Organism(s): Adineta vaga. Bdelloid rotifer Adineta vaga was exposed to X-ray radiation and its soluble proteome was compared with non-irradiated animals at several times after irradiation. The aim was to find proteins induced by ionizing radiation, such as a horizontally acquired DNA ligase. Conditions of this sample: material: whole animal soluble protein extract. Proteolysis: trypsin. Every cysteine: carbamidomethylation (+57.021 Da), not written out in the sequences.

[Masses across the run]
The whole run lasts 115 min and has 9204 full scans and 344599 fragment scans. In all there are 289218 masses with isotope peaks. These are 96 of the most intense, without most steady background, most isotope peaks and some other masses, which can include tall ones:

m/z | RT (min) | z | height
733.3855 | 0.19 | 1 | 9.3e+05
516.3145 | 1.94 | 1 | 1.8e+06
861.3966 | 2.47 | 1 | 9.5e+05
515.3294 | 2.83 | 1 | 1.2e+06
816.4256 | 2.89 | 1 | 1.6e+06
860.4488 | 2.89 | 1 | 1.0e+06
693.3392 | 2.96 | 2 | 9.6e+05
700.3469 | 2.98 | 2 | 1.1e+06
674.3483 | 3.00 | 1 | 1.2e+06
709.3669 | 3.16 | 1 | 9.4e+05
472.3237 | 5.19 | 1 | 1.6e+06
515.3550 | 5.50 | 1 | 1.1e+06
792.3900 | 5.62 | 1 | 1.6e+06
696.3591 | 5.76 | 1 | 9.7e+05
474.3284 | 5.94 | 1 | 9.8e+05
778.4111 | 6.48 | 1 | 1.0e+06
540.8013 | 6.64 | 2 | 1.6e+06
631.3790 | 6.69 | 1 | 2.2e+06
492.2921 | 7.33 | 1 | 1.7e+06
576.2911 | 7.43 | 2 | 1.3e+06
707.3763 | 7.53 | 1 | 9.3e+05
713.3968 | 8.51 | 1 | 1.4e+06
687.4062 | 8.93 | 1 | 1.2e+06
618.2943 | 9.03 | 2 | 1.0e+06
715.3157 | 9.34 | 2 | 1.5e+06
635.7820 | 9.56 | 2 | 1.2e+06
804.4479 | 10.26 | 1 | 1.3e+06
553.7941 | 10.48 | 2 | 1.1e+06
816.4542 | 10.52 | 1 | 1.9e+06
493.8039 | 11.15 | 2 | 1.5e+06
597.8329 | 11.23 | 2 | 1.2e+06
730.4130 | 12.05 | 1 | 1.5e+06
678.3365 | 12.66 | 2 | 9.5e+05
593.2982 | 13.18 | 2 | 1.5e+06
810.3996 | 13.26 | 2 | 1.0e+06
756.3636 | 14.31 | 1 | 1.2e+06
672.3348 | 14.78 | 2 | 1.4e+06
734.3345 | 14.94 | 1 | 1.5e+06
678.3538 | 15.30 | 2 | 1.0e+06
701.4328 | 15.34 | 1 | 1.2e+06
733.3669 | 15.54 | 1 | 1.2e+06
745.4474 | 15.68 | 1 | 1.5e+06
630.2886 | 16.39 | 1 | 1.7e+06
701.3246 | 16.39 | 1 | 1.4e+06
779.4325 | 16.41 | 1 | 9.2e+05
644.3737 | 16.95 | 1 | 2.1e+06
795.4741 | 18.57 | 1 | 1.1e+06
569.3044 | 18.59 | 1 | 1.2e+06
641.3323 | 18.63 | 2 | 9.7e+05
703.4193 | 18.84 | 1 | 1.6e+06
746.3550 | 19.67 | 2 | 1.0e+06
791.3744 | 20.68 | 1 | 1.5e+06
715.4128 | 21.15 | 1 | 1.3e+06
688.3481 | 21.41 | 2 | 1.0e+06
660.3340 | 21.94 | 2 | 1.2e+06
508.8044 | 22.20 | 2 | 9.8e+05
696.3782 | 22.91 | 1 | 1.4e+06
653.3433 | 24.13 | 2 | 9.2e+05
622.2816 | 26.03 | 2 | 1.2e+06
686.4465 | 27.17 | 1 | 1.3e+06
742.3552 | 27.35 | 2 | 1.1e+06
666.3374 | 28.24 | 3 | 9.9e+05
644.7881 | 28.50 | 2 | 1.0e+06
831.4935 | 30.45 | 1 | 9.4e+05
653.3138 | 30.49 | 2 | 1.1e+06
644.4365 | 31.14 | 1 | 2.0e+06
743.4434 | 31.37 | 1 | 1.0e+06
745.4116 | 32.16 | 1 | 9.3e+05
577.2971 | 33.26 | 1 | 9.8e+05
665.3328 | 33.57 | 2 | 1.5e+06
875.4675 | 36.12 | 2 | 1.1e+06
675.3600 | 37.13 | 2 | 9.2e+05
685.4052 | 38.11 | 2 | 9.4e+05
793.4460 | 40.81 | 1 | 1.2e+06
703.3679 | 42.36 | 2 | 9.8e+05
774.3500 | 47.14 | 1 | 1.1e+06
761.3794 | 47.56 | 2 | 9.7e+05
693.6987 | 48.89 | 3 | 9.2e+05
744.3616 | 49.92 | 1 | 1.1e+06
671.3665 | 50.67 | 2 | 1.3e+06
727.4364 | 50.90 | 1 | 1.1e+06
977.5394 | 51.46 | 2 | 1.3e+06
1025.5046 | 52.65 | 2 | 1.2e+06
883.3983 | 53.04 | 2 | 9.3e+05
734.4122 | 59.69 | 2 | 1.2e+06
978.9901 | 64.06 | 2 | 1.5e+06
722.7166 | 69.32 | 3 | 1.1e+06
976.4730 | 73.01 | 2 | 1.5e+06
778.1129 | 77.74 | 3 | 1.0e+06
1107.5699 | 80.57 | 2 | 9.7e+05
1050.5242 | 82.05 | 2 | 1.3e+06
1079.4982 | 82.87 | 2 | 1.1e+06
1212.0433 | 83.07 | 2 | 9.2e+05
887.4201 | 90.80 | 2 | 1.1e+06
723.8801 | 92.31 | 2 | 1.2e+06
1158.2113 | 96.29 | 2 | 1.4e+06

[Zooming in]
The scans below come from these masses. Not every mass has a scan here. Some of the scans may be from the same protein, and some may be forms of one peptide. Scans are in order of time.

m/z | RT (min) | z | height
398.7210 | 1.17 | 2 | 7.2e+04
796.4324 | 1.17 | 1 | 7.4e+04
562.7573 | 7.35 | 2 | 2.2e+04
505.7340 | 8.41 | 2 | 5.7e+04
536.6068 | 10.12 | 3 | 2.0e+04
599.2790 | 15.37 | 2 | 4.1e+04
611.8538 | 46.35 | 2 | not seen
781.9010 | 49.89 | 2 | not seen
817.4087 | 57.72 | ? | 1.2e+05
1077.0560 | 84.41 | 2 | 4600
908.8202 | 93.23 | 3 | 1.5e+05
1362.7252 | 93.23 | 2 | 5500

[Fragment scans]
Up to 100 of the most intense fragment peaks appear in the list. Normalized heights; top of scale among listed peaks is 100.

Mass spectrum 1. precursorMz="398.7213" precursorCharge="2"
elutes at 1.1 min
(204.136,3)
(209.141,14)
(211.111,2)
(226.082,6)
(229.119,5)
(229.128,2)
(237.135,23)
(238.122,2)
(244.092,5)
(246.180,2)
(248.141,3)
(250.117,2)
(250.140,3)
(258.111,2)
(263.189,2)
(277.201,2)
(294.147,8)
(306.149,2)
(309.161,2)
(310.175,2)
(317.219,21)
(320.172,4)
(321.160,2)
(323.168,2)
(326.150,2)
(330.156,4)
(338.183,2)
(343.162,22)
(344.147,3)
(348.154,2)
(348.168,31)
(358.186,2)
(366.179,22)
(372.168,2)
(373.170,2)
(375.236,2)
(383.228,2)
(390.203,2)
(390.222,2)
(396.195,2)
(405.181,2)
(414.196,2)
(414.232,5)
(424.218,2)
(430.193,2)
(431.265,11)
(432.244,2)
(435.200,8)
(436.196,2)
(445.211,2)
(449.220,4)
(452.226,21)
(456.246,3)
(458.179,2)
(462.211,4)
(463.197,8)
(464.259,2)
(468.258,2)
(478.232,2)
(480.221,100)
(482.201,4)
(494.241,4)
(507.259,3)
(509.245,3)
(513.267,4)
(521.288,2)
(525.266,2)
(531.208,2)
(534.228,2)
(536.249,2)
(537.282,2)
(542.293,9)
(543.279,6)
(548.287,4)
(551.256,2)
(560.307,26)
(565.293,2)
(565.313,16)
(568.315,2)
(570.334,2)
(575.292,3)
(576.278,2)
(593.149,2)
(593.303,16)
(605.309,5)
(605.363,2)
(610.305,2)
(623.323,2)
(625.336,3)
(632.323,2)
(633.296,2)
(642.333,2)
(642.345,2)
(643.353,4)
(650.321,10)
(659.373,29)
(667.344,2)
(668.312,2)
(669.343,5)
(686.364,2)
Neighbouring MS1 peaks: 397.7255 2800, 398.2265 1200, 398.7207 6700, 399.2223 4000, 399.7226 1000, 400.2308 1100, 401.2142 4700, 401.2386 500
Best hit: HVENLGK (99%)
Source protein: glutathione transferase (EDS130_LOCUS10930, A0A814BCL7, Adineta ricciae)
Explained peaks:
204.136: y2
317.219: y3
431.265: y4
560.307: y5
659.373: y6
237.135: b2
366.179: b3
480.221: b4
593.303: b5
650.321: b6
414.232: y4-NH3
542.293: y5-H2O
543.279: y5-NH3
642.345: y6-NH3
348.168: b3-H2O
462.211: b4-H2O
463.197: b4-NH3
575.292: b5-H2O
576.278: b5-NH3
632.323: b6-H2O
633.296: b6-NH3
209.141: a2
338.183: a3
452.226: a4
565.313: a5
390.203: precursor-NH3++
226.082: internal-EN-H2O
229.119: internal-VE
244.092: internal-EN
343.162: internal-VEN
414.196: internal-ENLG
456.246: internal-VENL

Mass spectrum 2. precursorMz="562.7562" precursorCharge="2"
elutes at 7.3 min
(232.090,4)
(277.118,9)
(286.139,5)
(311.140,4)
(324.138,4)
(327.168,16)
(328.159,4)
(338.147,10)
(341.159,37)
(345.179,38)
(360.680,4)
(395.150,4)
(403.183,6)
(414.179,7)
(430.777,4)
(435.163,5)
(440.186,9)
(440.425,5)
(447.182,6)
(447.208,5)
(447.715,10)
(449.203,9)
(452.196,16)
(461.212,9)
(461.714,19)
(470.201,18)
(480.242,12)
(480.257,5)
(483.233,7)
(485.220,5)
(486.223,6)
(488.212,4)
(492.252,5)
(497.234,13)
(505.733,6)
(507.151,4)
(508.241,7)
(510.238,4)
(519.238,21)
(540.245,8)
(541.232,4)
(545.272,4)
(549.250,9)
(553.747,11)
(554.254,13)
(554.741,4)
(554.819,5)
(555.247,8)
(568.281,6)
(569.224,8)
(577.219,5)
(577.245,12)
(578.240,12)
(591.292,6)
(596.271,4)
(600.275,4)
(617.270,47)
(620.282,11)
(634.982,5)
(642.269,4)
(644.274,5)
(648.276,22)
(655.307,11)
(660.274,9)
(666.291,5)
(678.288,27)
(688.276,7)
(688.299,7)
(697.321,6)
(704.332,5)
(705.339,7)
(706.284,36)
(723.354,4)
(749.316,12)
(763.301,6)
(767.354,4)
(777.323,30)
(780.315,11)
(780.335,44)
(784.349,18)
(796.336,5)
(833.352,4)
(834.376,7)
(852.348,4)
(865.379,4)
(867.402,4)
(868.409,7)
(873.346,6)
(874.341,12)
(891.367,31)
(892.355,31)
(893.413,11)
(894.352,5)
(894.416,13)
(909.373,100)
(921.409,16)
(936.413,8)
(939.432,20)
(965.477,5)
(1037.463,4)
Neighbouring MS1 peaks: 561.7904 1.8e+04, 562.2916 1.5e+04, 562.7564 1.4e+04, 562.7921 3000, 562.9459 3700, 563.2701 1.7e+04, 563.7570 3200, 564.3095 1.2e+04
Best hit: SKEYFEHAN (99%)
Source protein: Thioredoxin peroxidase (EDS130_LOCUS32781, A0A816BLR5, Adineta ricciae)
Explained peaks:
341.159: y3
470.201: y4
617.270: y5
780.335: y6
909.373: y7
1037.463: y8
519.238: y8++
345.179: b3
508.241: b4
655.307: b5
328.159: b5++
784.349: b6
921.409: b7
461.212: b7++
452.196: y4-H2O
763.301: y6-NH3
891.367: y7-H2O
892.355: y7-NH3
510.238: y8-H2O++
327.168: b3-H2O
488.212: b8-NH3++
893.413: a7
553.747: precursor-H2O++
277.118: internal-FE
311.140: internal-YF
338.147: internal-EHA
414.179: internal-FEH
440.186: internal-EYF
568.281: internal-KEYF
569.224: internal-EYFE
577.245: internal-YFEH

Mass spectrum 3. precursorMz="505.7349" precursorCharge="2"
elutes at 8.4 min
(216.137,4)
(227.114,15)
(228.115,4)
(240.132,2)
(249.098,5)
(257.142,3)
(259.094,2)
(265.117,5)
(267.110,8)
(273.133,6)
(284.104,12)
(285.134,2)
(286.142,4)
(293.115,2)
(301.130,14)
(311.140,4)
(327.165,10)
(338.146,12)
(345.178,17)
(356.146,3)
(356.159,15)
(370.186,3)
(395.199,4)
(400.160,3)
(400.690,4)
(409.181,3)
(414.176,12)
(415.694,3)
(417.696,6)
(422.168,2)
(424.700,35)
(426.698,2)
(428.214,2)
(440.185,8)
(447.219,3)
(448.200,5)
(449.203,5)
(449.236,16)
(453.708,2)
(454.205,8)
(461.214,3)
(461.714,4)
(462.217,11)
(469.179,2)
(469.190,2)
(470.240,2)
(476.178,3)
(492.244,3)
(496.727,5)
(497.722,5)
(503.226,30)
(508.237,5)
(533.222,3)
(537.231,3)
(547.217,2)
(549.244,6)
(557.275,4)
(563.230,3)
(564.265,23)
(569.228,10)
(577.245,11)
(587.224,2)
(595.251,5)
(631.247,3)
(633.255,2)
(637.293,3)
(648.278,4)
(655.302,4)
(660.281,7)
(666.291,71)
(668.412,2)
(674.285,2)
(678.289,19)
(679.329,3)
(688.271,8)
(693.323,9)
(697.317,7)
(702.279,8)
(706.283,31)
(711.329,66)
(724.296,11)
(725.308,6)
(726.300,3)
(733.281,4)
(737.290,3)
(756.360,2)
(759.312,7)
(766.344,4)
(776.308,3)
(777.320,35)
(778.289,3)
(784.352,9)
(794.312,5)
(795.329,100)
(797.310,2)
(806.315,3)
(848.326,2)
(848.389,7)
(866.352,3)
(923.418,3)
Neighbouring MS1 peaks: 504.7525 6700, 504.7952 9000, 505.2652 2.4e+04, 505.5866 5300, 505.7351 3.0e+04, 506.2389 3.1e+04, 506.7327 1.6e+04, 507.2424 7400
Against scan 2, this peptide measures about 114.04 Da lighter. The peaks in common include scan 2's b3, b4, b5, b6 and b7++. Shifted by that mass: that scan's y3 to 227.114 (y2 here), y4 to 356.159 (y3 here), y5 to 503.226 (y4 here), y6 to 666.291 (y5 here), y7 to 795.329 (y6 here).
Best hit: SKEYFEHA (99%)
Source protein: Thioredoxin peroxidase (EDS130_LOCUS32781, A0A816BLR5, Adineta ricciae)
Explained peaks:
227.114: y2
356.159: y3
503.226: y4
666.291: y5
795.329: y6
923.418: y7
462.217: y7++
216.137: b2
345.178: b3
508.237: b4
655.302: b5
784.352: b6
461.214: b7++
338.146: y3-H2O
648.278: y5-H2O
777.320: y6-H2O
453.708: y7-NH3++
327.165: b3-H2O
637.293: b5-H2O
766.344: b6-H2O
756.360: a6
496.727: precursor-H2O++
249.098: internal-EH-H2O
265.117: internal-EY-CO
267.110: internal-EH
293.115: internal-EY
311.140: internal-YF
414.176: internal-FEH
440.185: internal-EYF
569.228: internal-EYFE
577.245: internal-YFEH

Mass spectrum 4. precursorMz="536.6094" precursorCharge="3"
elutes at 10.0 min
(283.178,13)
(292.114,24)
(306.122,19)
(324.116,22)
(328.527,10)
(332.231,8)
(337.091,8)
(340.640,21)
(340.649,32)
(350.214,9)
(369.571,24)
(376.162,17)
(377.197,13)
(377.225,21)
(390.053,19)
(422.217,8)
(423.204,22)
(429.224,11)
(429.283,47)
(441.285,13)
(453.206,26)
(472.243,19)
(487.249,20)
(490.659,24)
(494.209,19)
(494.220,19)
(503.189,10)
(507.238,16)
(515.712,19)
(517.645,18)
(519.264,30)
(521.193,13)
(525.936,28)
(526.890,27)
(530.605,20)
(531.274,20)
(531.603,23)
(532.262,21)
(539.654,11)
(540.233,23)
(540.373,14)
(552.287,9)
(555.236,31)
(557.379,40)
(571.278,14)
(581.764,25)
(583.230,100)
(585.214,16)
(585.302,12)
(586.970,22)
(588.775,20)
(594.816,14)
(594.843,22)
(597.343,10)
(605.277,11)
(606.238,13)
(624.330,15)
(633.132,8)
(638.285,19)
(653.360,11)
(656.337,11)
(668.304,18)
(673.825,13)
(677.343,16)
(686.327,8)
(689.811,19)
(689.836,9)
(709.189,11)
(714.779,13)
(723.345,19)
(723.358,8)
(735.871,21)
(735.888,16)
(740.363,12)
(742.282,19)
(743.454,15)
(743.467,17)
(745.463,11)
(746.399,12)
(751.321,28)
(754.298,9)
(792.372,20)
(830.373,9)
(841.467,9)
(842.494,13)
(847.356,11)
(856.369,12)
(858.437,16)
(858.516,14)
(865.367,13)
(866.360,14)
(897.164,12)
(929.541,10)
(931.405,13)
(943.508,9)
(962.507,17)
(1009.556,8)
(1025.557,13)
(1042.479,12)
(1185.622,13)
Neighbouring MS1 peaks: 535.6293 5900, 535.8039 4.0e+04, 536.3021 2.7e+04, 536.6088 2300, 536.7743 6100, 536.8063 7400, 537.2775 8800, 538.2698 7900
Best hit: HGEVCPANWKPGKK (99%)
Source protein: Thioredoxin peroxidase (EDS130_LOCUS32781, A0A816BLR5, Adineta ricciae)
Explained peaks:
332.231: y3
429.283: y4
557.379: y5
743.454: y6
1185.622: y10
735.888: y13++
423.204: b4
583.230: b5
292.114: b5++
340.640: b6++
751.321: b7
376.162: b7++
865.367: b8
306.122: b3-H2O
847.356: b8-H2O
581.764: b10-NH3++
555.236: a5
530.605: precursor-H2O+++
283.178: internal-KPG
429.224: internal-NWK

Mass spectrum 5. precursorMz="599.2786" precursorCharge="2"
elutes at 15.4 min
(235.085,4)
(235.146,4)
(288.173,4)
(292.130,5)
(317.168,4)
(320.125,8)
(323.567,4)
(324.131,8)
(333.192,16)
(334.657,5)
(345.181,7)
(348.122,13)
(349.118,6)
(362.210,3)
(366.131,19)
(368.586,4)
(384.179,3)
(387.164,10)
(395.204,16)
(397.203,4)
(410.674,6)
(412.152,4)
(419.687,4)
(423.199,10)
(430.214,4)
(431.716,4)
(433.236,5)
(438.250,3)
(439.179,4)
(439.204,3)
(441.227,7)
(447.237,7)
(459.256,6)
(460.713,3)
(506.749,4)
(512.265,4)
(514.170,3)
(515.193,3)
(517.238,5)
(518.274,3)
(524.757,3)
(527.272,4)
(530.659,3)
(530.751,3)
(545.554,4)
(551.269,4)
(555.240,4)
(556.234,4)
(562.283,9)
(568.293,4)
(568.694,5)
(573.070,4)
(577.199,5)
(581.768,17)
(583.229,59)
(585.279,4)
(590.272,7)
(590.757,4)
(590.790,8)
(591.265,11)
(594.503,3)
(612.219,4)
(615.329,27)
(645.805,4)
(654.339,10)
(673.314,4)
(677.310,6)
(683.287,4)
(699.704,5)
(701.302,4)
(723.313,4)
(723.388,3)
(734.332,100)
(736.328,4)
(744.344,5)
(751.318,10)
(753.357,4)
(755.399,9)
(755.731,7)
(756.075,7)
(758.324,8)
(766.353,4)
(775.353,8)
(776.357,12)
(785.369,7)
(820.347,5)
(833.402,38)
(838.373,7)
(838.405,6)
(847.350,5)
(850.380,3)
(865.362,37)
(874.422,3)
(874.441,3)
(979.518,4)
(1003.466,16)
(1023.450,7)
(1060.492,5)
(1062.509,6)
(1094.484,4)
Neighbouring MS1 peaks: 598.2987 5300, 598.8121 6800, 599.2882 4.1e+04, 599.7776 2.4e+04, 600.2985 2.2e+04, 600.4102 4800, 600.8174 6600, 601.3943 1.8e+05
Compared with scan 4, the neutral mass is about 410.26 Da lighter. The peaks in common include scan 4's b4, b5, b7 and b8. Shifted by that mass, divided by the ion's charge: scan 4's y6 to 333.192 (y2 here), y10 to 775.353 (y6 here), y13++ to 530.751 (y9++ here).
Best hit: HGEVCPANWK (99%)
Source protein: Thioredoxin peroxidase (EDS130_LOCUS32781, A0A816BLR5, Adineta ricciae)
Explained peaks:
333.192: y2
447.237: y3
518.274: y4
615.329: y5
775.353: y6
874.422: y7
1003.466: y8
1060.492: y9
530.751: y9++
324.131: b3
423.199: b4
583.229: b5
751.318: b7
865.362: b8
430.214: y3-NH3
758.324: y6-NH3
847.350: b8-H2O
395.204: a4
590.272: precursor-H2O++
590.757: precursor-NH3++

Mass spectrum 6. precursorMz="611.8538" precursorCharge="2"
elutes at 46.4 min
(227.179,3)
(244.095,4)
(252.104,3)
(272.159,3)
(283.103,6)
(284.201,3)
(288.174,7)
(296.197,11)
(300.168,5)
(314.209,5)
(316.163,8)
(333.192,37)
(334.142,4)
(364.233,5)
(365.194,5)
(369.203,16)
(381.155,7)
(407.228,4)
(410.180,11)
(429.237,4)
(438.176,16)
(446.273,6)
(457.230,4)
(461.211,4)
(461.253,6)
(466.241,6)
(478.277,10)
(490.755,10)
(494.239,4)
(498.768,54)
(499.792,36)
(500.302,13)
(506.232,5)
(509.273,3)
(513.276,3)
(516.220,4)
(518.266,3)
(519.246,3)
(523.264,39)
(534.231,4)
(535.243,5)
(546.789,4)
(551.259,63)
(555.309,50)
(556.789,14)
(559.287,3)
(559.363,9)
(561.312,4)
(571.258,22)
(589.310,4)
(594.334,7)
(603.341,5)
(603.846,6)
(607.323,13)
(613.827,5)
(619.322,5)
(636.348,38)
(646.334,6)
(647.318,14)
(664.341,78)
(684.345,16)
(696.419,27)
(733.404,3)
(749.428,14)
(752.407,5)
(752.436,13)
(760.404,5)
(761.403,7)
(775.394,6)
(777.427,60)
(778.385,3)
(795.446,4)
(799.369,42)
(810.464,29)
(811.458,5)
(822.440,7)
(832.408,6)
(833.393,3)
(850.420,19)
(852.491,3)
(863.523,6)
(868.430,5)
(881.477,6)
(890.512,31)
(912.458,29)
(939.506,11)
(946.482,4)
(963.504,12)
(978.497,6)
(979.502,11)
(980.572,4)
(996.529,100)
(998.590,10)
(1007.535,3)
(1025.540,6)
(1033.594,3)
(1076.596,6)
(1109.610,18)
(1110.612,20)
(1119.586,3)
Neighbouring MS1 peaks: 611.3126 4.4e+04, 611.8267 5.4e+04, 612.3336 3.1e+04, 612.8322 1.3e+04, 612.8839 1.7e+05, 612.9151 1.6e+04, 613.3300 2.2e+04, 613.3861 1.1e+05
Best hit: no confident match

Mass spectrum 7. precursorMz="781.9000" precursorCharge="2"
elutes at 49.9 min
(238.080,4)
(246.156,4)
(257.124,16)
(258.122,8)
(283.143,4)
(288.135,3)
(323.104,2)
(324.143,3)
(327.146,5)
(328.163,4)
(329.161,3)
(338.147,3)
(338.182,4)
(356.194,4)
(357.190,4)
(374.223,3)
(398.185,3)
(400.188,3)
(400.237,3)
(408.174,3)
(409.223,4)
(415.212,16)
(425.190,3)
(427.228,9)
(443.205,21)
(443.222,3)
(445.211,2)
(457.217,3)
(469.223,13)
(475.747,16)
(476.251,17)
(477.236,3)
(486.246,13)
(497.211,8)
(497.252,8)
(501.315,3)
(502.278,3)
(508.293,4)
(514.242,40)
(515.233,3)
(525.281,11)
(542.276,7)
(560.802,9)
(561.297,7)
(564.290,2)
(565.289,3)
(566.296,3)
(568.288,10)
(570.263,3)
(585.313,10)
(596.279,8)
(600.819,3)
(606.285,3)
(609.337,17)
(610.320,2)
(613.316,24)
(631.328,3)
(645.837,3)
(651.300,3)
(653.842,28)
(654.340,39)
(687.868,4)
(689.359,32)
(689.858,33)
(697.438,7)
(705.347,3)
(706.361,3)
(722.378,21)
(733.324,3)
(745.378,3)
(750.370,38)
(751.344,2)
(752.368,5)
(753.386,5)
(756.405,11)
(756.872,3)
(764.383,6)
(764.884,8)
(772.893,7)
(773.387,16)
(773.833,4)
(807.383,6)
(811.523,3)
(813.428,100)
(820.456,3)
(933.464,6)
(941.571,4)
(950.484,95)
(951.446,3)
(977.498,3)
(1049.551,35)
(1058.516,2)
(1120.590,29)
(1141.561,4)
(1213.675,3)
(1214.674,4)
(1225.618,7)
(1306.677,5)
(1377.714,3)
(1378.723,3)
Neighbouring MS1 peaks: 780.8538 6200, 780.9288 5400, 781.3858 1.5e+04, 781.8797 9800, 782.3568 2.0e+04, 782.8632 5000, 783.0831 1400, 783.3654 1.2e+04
Best hit: GQAWAVHGFTVAYR (75%)
Explained peaks:
338.182: y2
409.223: y3
508.293: y4
609.337: y5
756.405: y6
813.428: y7
950.484: y8
475.747: y8++
1049.551: y9
525.281: y9++
1120.590: y10
560.802: y10++
1306.677: y11
653.842: y11++
1377.714: y12
689.359: y12++
753.386: y13++
257.124: b3
443.205: b4
514.242: b5
613.316: b6
750.370: b7
807.383: b8
1225.618: b12
933.464: y8-NH3
425.190: b4-H2O
497.211: b5-NH3
596.279: b6-NH3
469.223: b9-NH3++
415.212: a4
486.246: a5
585.313: a6
722.378: a7
772.893: precursor-H2O++
773.387: precursor-NH3++
258.122: internal-AW
329.161: internal-AWA
457.217: internal-QAWA
476.251: y8++ 13C
654.340: y11++ 13C
689.858: y12++ 13C
1378.723: y12 13C

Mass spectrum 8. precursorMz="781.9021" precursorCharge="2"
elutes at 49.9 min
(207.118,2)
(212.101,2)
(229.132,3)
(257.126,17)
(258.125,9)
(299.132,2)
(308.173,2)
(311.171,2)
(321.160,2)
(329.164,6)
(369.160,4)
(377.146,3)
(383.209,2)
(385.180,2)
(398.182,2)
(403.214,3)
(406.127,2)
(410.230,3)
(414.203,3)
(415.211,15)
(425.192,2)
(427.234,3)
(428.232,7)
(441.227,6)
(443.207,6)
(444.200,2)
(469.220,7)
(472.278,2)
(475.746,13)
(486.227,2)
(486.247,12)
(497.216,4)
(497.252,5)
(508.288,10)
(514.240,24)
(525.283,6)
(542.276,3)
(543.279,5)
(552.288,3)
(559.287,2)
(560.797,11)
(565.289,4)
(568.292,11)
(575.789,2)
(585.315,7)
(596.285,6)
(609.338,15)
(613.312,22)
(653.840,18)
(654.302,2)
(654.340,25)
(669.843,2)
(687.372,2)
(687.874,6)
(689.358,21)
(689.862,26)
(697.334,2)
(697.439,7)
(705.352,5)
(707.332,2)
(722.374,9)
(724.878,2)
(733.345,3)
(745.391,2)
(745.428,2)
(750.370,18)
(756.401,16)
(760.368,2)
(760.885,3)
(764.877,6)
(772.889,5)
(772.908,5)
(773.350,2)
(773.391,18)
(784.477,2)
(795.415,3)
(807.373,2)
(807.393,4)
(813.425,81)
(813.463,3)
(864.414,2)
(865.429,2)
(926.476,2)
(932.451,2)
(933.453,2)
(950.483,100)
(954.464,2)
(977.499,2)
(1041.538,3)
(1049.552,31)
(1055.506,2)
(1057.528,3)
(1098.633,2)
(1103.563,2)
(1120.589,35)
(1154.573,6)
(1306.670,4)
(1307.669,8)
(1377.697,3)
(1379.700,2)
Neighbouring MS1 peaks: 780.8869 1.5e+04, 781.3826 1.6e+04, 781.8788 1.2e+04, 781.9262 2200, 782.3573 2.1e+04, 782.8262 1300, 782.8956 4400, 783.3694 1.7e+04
Best hit: GQAWAVHGFTVAYR (75%)
Explained peaks:
508.288: y4
609.338: y5
756.401: y6
813.425: y7
950.483: y8
475.746: y8++
1049.552: y9
525.283: y9++
1120.589: y10
560.797: y10++
1306.670: y11
653.840: y11++
1377.697: y12
689.358: y12++
257.126: b3
443.207: b4
514.240: b5
613.312: b6
750.370: b7
807.393: b8
954.464: b9
1055.506: b10
1154.573: b11
321.160: y2-NH3
795.415: y7-H2O
933.453: y8-NH3
1103.563: y10-NH3
552.288: y10-NH3++
425.192: b4-H2O
497.216: b5-NH3
596.285: b6-NH3
733.345: b7-NH3
469.220: b9-NH3++
229.132: a3
415.211: a4
486.247: a5
585.315: a6
722.374: a7
772.889: precursor-H2O++
773.391: precursor-NH3++
258.125: internal-AW
308.173: internal-AVH
329.164: internal-AWA
428.232: internal-AWAV
441.227: internal-VHGF
654.340: y11++ 13C
689.862: y12++ 13C

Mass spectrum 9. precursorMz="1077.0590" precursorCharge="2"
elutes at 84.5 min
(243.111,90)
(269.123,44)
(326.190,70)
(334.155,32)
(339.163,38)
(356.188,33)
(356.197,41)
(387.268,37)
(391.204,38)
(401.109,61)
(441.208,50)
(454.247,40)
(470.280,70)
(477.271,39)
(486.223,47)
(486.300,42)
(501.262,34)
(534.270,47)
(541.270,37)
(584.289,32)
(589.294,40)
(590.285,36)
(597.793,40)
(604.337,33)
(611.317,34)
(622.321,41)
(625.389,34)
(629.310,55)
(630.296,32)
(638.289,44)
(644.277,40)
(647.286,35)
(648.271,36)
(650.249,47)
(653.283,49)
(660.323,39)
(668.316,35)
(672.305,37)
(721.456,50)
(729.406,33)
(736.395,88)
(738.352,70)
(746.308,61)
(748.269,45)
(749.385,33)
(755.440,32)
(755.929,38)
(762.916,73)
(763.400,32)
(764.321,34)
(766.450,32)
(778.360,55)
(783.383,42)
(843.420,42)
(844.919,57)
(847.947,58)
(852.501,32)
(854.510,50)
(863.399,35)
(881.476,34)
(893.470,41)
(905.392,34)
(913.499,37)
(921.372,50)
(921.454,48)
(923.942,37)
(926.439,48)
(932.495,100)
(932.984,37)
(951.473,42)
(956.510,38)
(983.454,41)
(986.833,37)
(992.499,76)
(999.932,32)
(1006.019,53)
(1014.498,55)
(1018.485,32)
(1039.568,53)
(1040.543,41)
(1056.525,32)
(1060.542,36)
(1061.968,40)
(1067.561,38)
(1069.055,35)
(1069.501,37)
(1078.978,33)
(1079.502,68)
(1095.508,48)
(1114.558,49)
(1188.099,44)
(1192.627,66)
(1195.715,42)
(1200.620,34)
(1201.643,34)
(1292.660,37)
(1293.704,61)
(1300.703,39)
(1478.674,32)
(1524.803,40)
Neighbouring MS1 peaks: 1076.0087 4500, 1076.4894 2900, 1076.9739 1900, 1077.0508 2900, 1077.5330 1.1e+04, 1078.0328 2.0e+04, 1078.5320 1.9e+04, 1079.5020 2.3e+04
Best hit: NGALICPSLLTPWANSDVPK (45%)
Source protein: FAD dependent oxidoreductase domain-containing protein (EDS130_LOCUS10513, A0A813PI86, Adineta ricciae), if the peptide is right
Explained peaks:
1114.558: y10
1524.803: y14
762.916: y14++
243.111: b3
356.197: b4
629.310: b6
1039.568: b10
339.163: b4-NH3

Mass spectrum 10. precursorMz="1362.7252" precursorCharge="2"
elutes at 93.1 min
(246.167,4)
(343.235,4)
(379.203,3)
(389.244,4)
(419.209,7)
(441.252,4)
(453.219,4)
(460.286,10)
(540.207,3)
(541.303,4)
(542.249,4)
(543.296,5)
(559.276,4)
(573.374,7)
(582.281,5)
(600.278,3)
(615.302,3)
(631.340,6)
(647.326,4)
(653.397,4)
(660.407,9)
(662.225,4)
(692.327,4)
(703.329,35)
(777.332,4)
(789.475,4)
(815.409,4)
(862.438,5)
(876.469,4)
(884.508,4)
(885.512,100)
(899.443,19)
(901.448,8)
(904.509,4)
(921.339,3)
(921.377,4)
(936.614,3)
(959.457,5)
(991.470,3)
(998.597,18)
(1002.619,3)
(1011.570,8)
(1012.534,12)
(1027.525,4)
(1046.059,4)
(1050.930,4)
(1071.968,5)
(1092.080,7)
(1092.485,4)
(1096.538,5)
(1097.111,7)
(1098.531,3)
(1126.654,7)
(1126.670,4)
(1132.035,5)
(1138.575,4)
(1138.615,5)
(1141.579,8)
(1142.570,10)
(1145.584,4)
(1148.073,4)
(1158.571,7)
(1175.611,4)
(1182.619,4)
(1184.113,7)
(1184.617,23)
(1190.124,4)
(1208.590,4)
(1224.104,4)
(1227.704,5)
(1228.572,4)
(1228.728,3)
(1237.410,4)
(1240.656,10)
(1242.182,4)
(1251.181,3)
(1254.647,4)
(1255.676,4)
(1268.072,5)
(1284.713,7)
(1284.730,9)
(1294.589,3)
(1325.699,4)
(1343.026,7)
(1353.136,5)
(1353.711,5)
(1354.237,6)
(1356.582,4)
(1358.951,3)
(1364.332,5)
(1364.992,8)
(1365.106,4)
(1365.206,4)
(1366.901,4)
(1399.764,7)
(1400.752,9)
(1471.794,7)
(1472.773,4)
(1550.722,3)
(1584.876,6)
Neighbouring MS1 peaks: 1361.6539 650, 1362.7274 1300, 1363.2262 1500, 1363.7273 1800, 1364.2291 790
Best hit: MILGQCPVLELADGTQIPQSLSIAR(me) (85%)
Source protein: glutathione transferase (EDS130_LOCUS10930, A0A814BCL7, Adineta ricciae)
Explained peaks:
460.286: y4
573.374: y5
660.407: y6
885.512: y8
998.597: y9
1126.654: y10
1227.704: y11
1284.730: y12
1399.764: y13
1011.570: y19++
1184.113: y22++
1240.656: y23++
543.296: b5
703.329: b6
899.443: b8
1012.534: b9
1141.579: b10
1254.647: b11
1325.699: b12
904.509: y17-H2O++
1175.611: y22-NH3++
1353.711: precursor-H2O++
1354.237: precursor-NH3++

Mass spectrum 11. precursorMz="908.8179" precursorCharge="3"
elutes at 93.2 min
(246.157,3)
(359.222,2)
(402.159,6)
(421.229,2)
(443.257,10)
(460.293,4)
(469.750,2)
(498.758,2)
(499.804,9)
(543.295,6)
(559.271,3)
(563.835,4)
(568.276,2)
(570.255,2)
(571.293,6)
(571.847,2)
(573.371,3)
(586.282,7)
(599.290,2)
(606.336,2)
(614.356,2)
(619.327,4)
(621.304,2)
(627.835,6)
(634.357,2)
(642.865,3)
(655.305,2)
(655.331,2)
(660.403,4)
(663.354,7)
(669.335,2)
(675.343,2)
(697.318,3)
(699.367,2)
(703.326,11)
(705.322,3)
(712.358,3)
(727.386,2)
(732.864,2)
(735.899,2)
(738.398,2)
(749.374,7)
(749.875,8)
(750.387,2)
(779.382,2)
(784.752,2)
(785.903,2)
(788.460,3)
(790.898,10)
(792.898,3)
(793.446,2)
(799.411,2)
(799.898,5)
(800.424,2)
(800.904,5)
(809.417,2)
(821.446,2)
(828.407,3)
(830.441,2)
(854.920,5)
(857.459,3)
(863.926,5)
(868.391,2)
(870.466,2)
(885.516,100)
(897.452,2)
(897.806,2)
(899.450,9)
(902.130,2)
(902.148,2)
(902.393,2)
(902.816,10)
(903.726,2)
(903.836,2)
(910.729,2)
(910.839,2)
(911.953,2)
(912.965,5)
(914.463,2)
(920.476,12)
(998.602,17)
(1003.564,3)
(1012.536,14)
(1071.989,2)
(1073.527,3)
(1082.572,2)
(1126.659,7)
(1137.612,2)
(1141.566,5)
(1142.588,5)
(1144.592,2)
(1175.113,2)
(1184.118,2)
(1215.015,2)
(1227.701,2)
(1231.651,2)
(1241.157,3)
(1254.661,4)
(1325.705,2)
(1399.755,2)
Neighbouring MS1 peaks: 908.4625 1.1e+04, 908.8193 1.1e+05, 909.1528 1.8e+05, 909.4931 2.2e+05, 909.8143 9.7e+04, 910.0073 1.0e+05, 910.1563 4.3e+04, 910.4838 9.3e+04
Same neutral mass as scan 10, in a different charge state and at about the same time. Recurring here: that scan's y5, y6, y8, y9, y10, y11, y13 and y22++.
Best hit: MILGQCPVLELADGTQIPQSLSIAR(me) (65%)
Source protein: glutathione transferase (EDS130_LOCUS10930, A0A814BCL7, Adineta ricciae), if the peptide is right
Explained peaks:
460.293: y4
573.371: y5
660.403: y6
788.460: y7
885.516: y8
443.257: y8++
998.602: y9
499.804: y9++
1126.659: y10
563.835: y10++
1227.701: y11
614.356: y11++
642.865: y12++
1399.755: y13
735.899: y14++
1184.118: y22++
543.295: b5
703.326: b6
899.450: b8
1012.536: b9
1141.566: b10
1254.661: b11
1325.705: b12
634.357: y12-NH3++
727.386: y14-NH3++
1082.572: y20-H2O++
1175.113: y22-H2O++
1231.651: y23-H2O++
902.816: precursor-H2O+++
402.159: internal-DGTQ

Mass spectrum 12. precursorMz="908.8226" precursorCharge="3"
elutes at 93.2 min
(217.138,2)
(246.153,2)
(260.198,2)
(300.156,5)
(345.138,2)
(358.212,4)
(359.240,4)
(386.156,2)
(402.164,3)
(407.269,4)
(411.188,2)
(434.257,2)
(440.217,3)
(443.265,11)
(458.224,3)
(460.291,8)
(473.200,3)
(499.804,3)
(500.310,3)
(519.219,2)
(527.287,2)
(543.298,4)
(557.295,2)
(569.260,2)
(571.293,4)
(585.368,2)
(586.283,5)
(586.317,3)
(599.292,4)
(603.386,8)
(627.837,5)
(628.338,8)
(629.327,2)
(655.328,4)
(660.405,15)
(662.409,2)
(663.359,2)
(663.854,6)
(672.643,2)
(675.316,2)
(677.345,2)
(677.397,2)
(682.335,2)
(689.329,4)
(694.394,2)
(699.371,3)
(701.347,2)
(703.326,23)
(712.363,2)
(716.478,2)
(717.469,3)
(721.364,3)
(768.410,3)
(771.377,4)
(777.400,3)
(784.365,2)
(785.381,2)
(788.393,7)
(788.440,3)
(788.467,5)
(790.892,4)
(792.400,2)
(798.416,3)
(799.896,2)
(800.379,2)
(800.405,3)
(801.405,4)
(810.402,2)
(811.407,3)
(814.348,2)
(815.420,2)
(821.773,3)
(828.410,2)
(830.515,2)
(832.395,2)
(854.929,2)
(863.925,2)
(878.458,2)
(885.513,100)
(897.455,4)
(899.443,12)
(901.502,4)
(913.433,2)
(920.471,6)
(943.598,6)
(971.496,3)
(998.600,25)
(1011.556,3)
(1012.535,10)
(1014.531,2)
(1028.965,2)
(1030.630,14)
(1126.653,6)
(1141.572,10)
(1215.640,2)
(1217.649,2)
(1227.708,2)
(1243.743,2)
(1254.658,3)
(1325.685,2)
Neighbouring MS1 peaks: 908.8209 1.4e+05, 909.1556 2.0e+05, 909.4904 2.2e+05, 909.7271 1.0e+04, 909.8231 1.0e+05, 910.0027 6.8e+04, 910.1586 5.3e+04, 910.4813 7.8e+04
The same neutral mass and time as scan 10, whose b12, y4, y6, y8, y9, y10, y11 and y19++ are here too. So this is probably the same peptide, although on its own this scan gives no match.
Best hit: unidentified

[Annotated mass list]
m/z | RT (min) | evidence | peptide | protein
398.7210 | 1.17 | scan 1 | HVENLGK | glutathione transferase (A0A814BCL7)
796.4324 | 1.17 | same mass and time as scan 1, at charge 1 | HVENLGK | glutathione transferase (A0A814BCL7)
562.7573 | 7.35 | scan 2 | SKEYFEHAN | Thioredoxin peroxidase (A0A816BLR5)
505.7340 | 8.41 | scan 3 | SKEYFEHA | Thioredoxin peroxidase (A0A816BLR5)
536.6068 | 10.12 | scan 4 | HGEVCPANWKPGKK | Thioredoxin peroxidase (A0A816BLR5)
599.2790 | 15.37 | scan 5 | HGEVCPANWK | Thioredoxin peroxidase (A0A816BLR5)
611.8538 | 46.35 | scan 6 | no label | -
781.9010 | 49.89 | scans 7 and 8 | GQAWAVHGFTVAYR (uncertain) | -
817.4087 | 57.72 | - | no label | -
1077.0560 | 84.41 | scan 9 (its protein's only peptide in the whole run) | NGALICPSLLTPWANSDVPK (only a guess) | FAD dependent oxidoreductase domain-containing protein (A0A813PI86), if the peptide is right (rests on one peptide)
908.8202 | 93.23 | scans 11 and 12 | MILGQCPVLELADGTQIPQSLSIAR(me) (uncertain) | glutathione transferase (A0A814BCL7), if the peptide is right
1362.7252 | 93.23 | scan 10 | MILGQCPVLELADGTQIPQSLSIAR(me) | glutathione transferase (A0A814BCL7)

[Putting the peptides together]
- Scans 1 and 10: 2 peptides of glutathione transferase (EDS130_LOCUS10930, A0A814BCL7, Adineta ricciae). These scans cover residues 48-72 and 133-139 of its 210 residues. Scan 11 may belong here too.
- Scans 2, 3, 4 and 5: 4 peptides of Thioredoxin peroxidase (EDS130_LOCUS32781, A0A816BLR5, Adineta ricciae). These scans cover residues 165-178 and 187-195 of its 195 residues.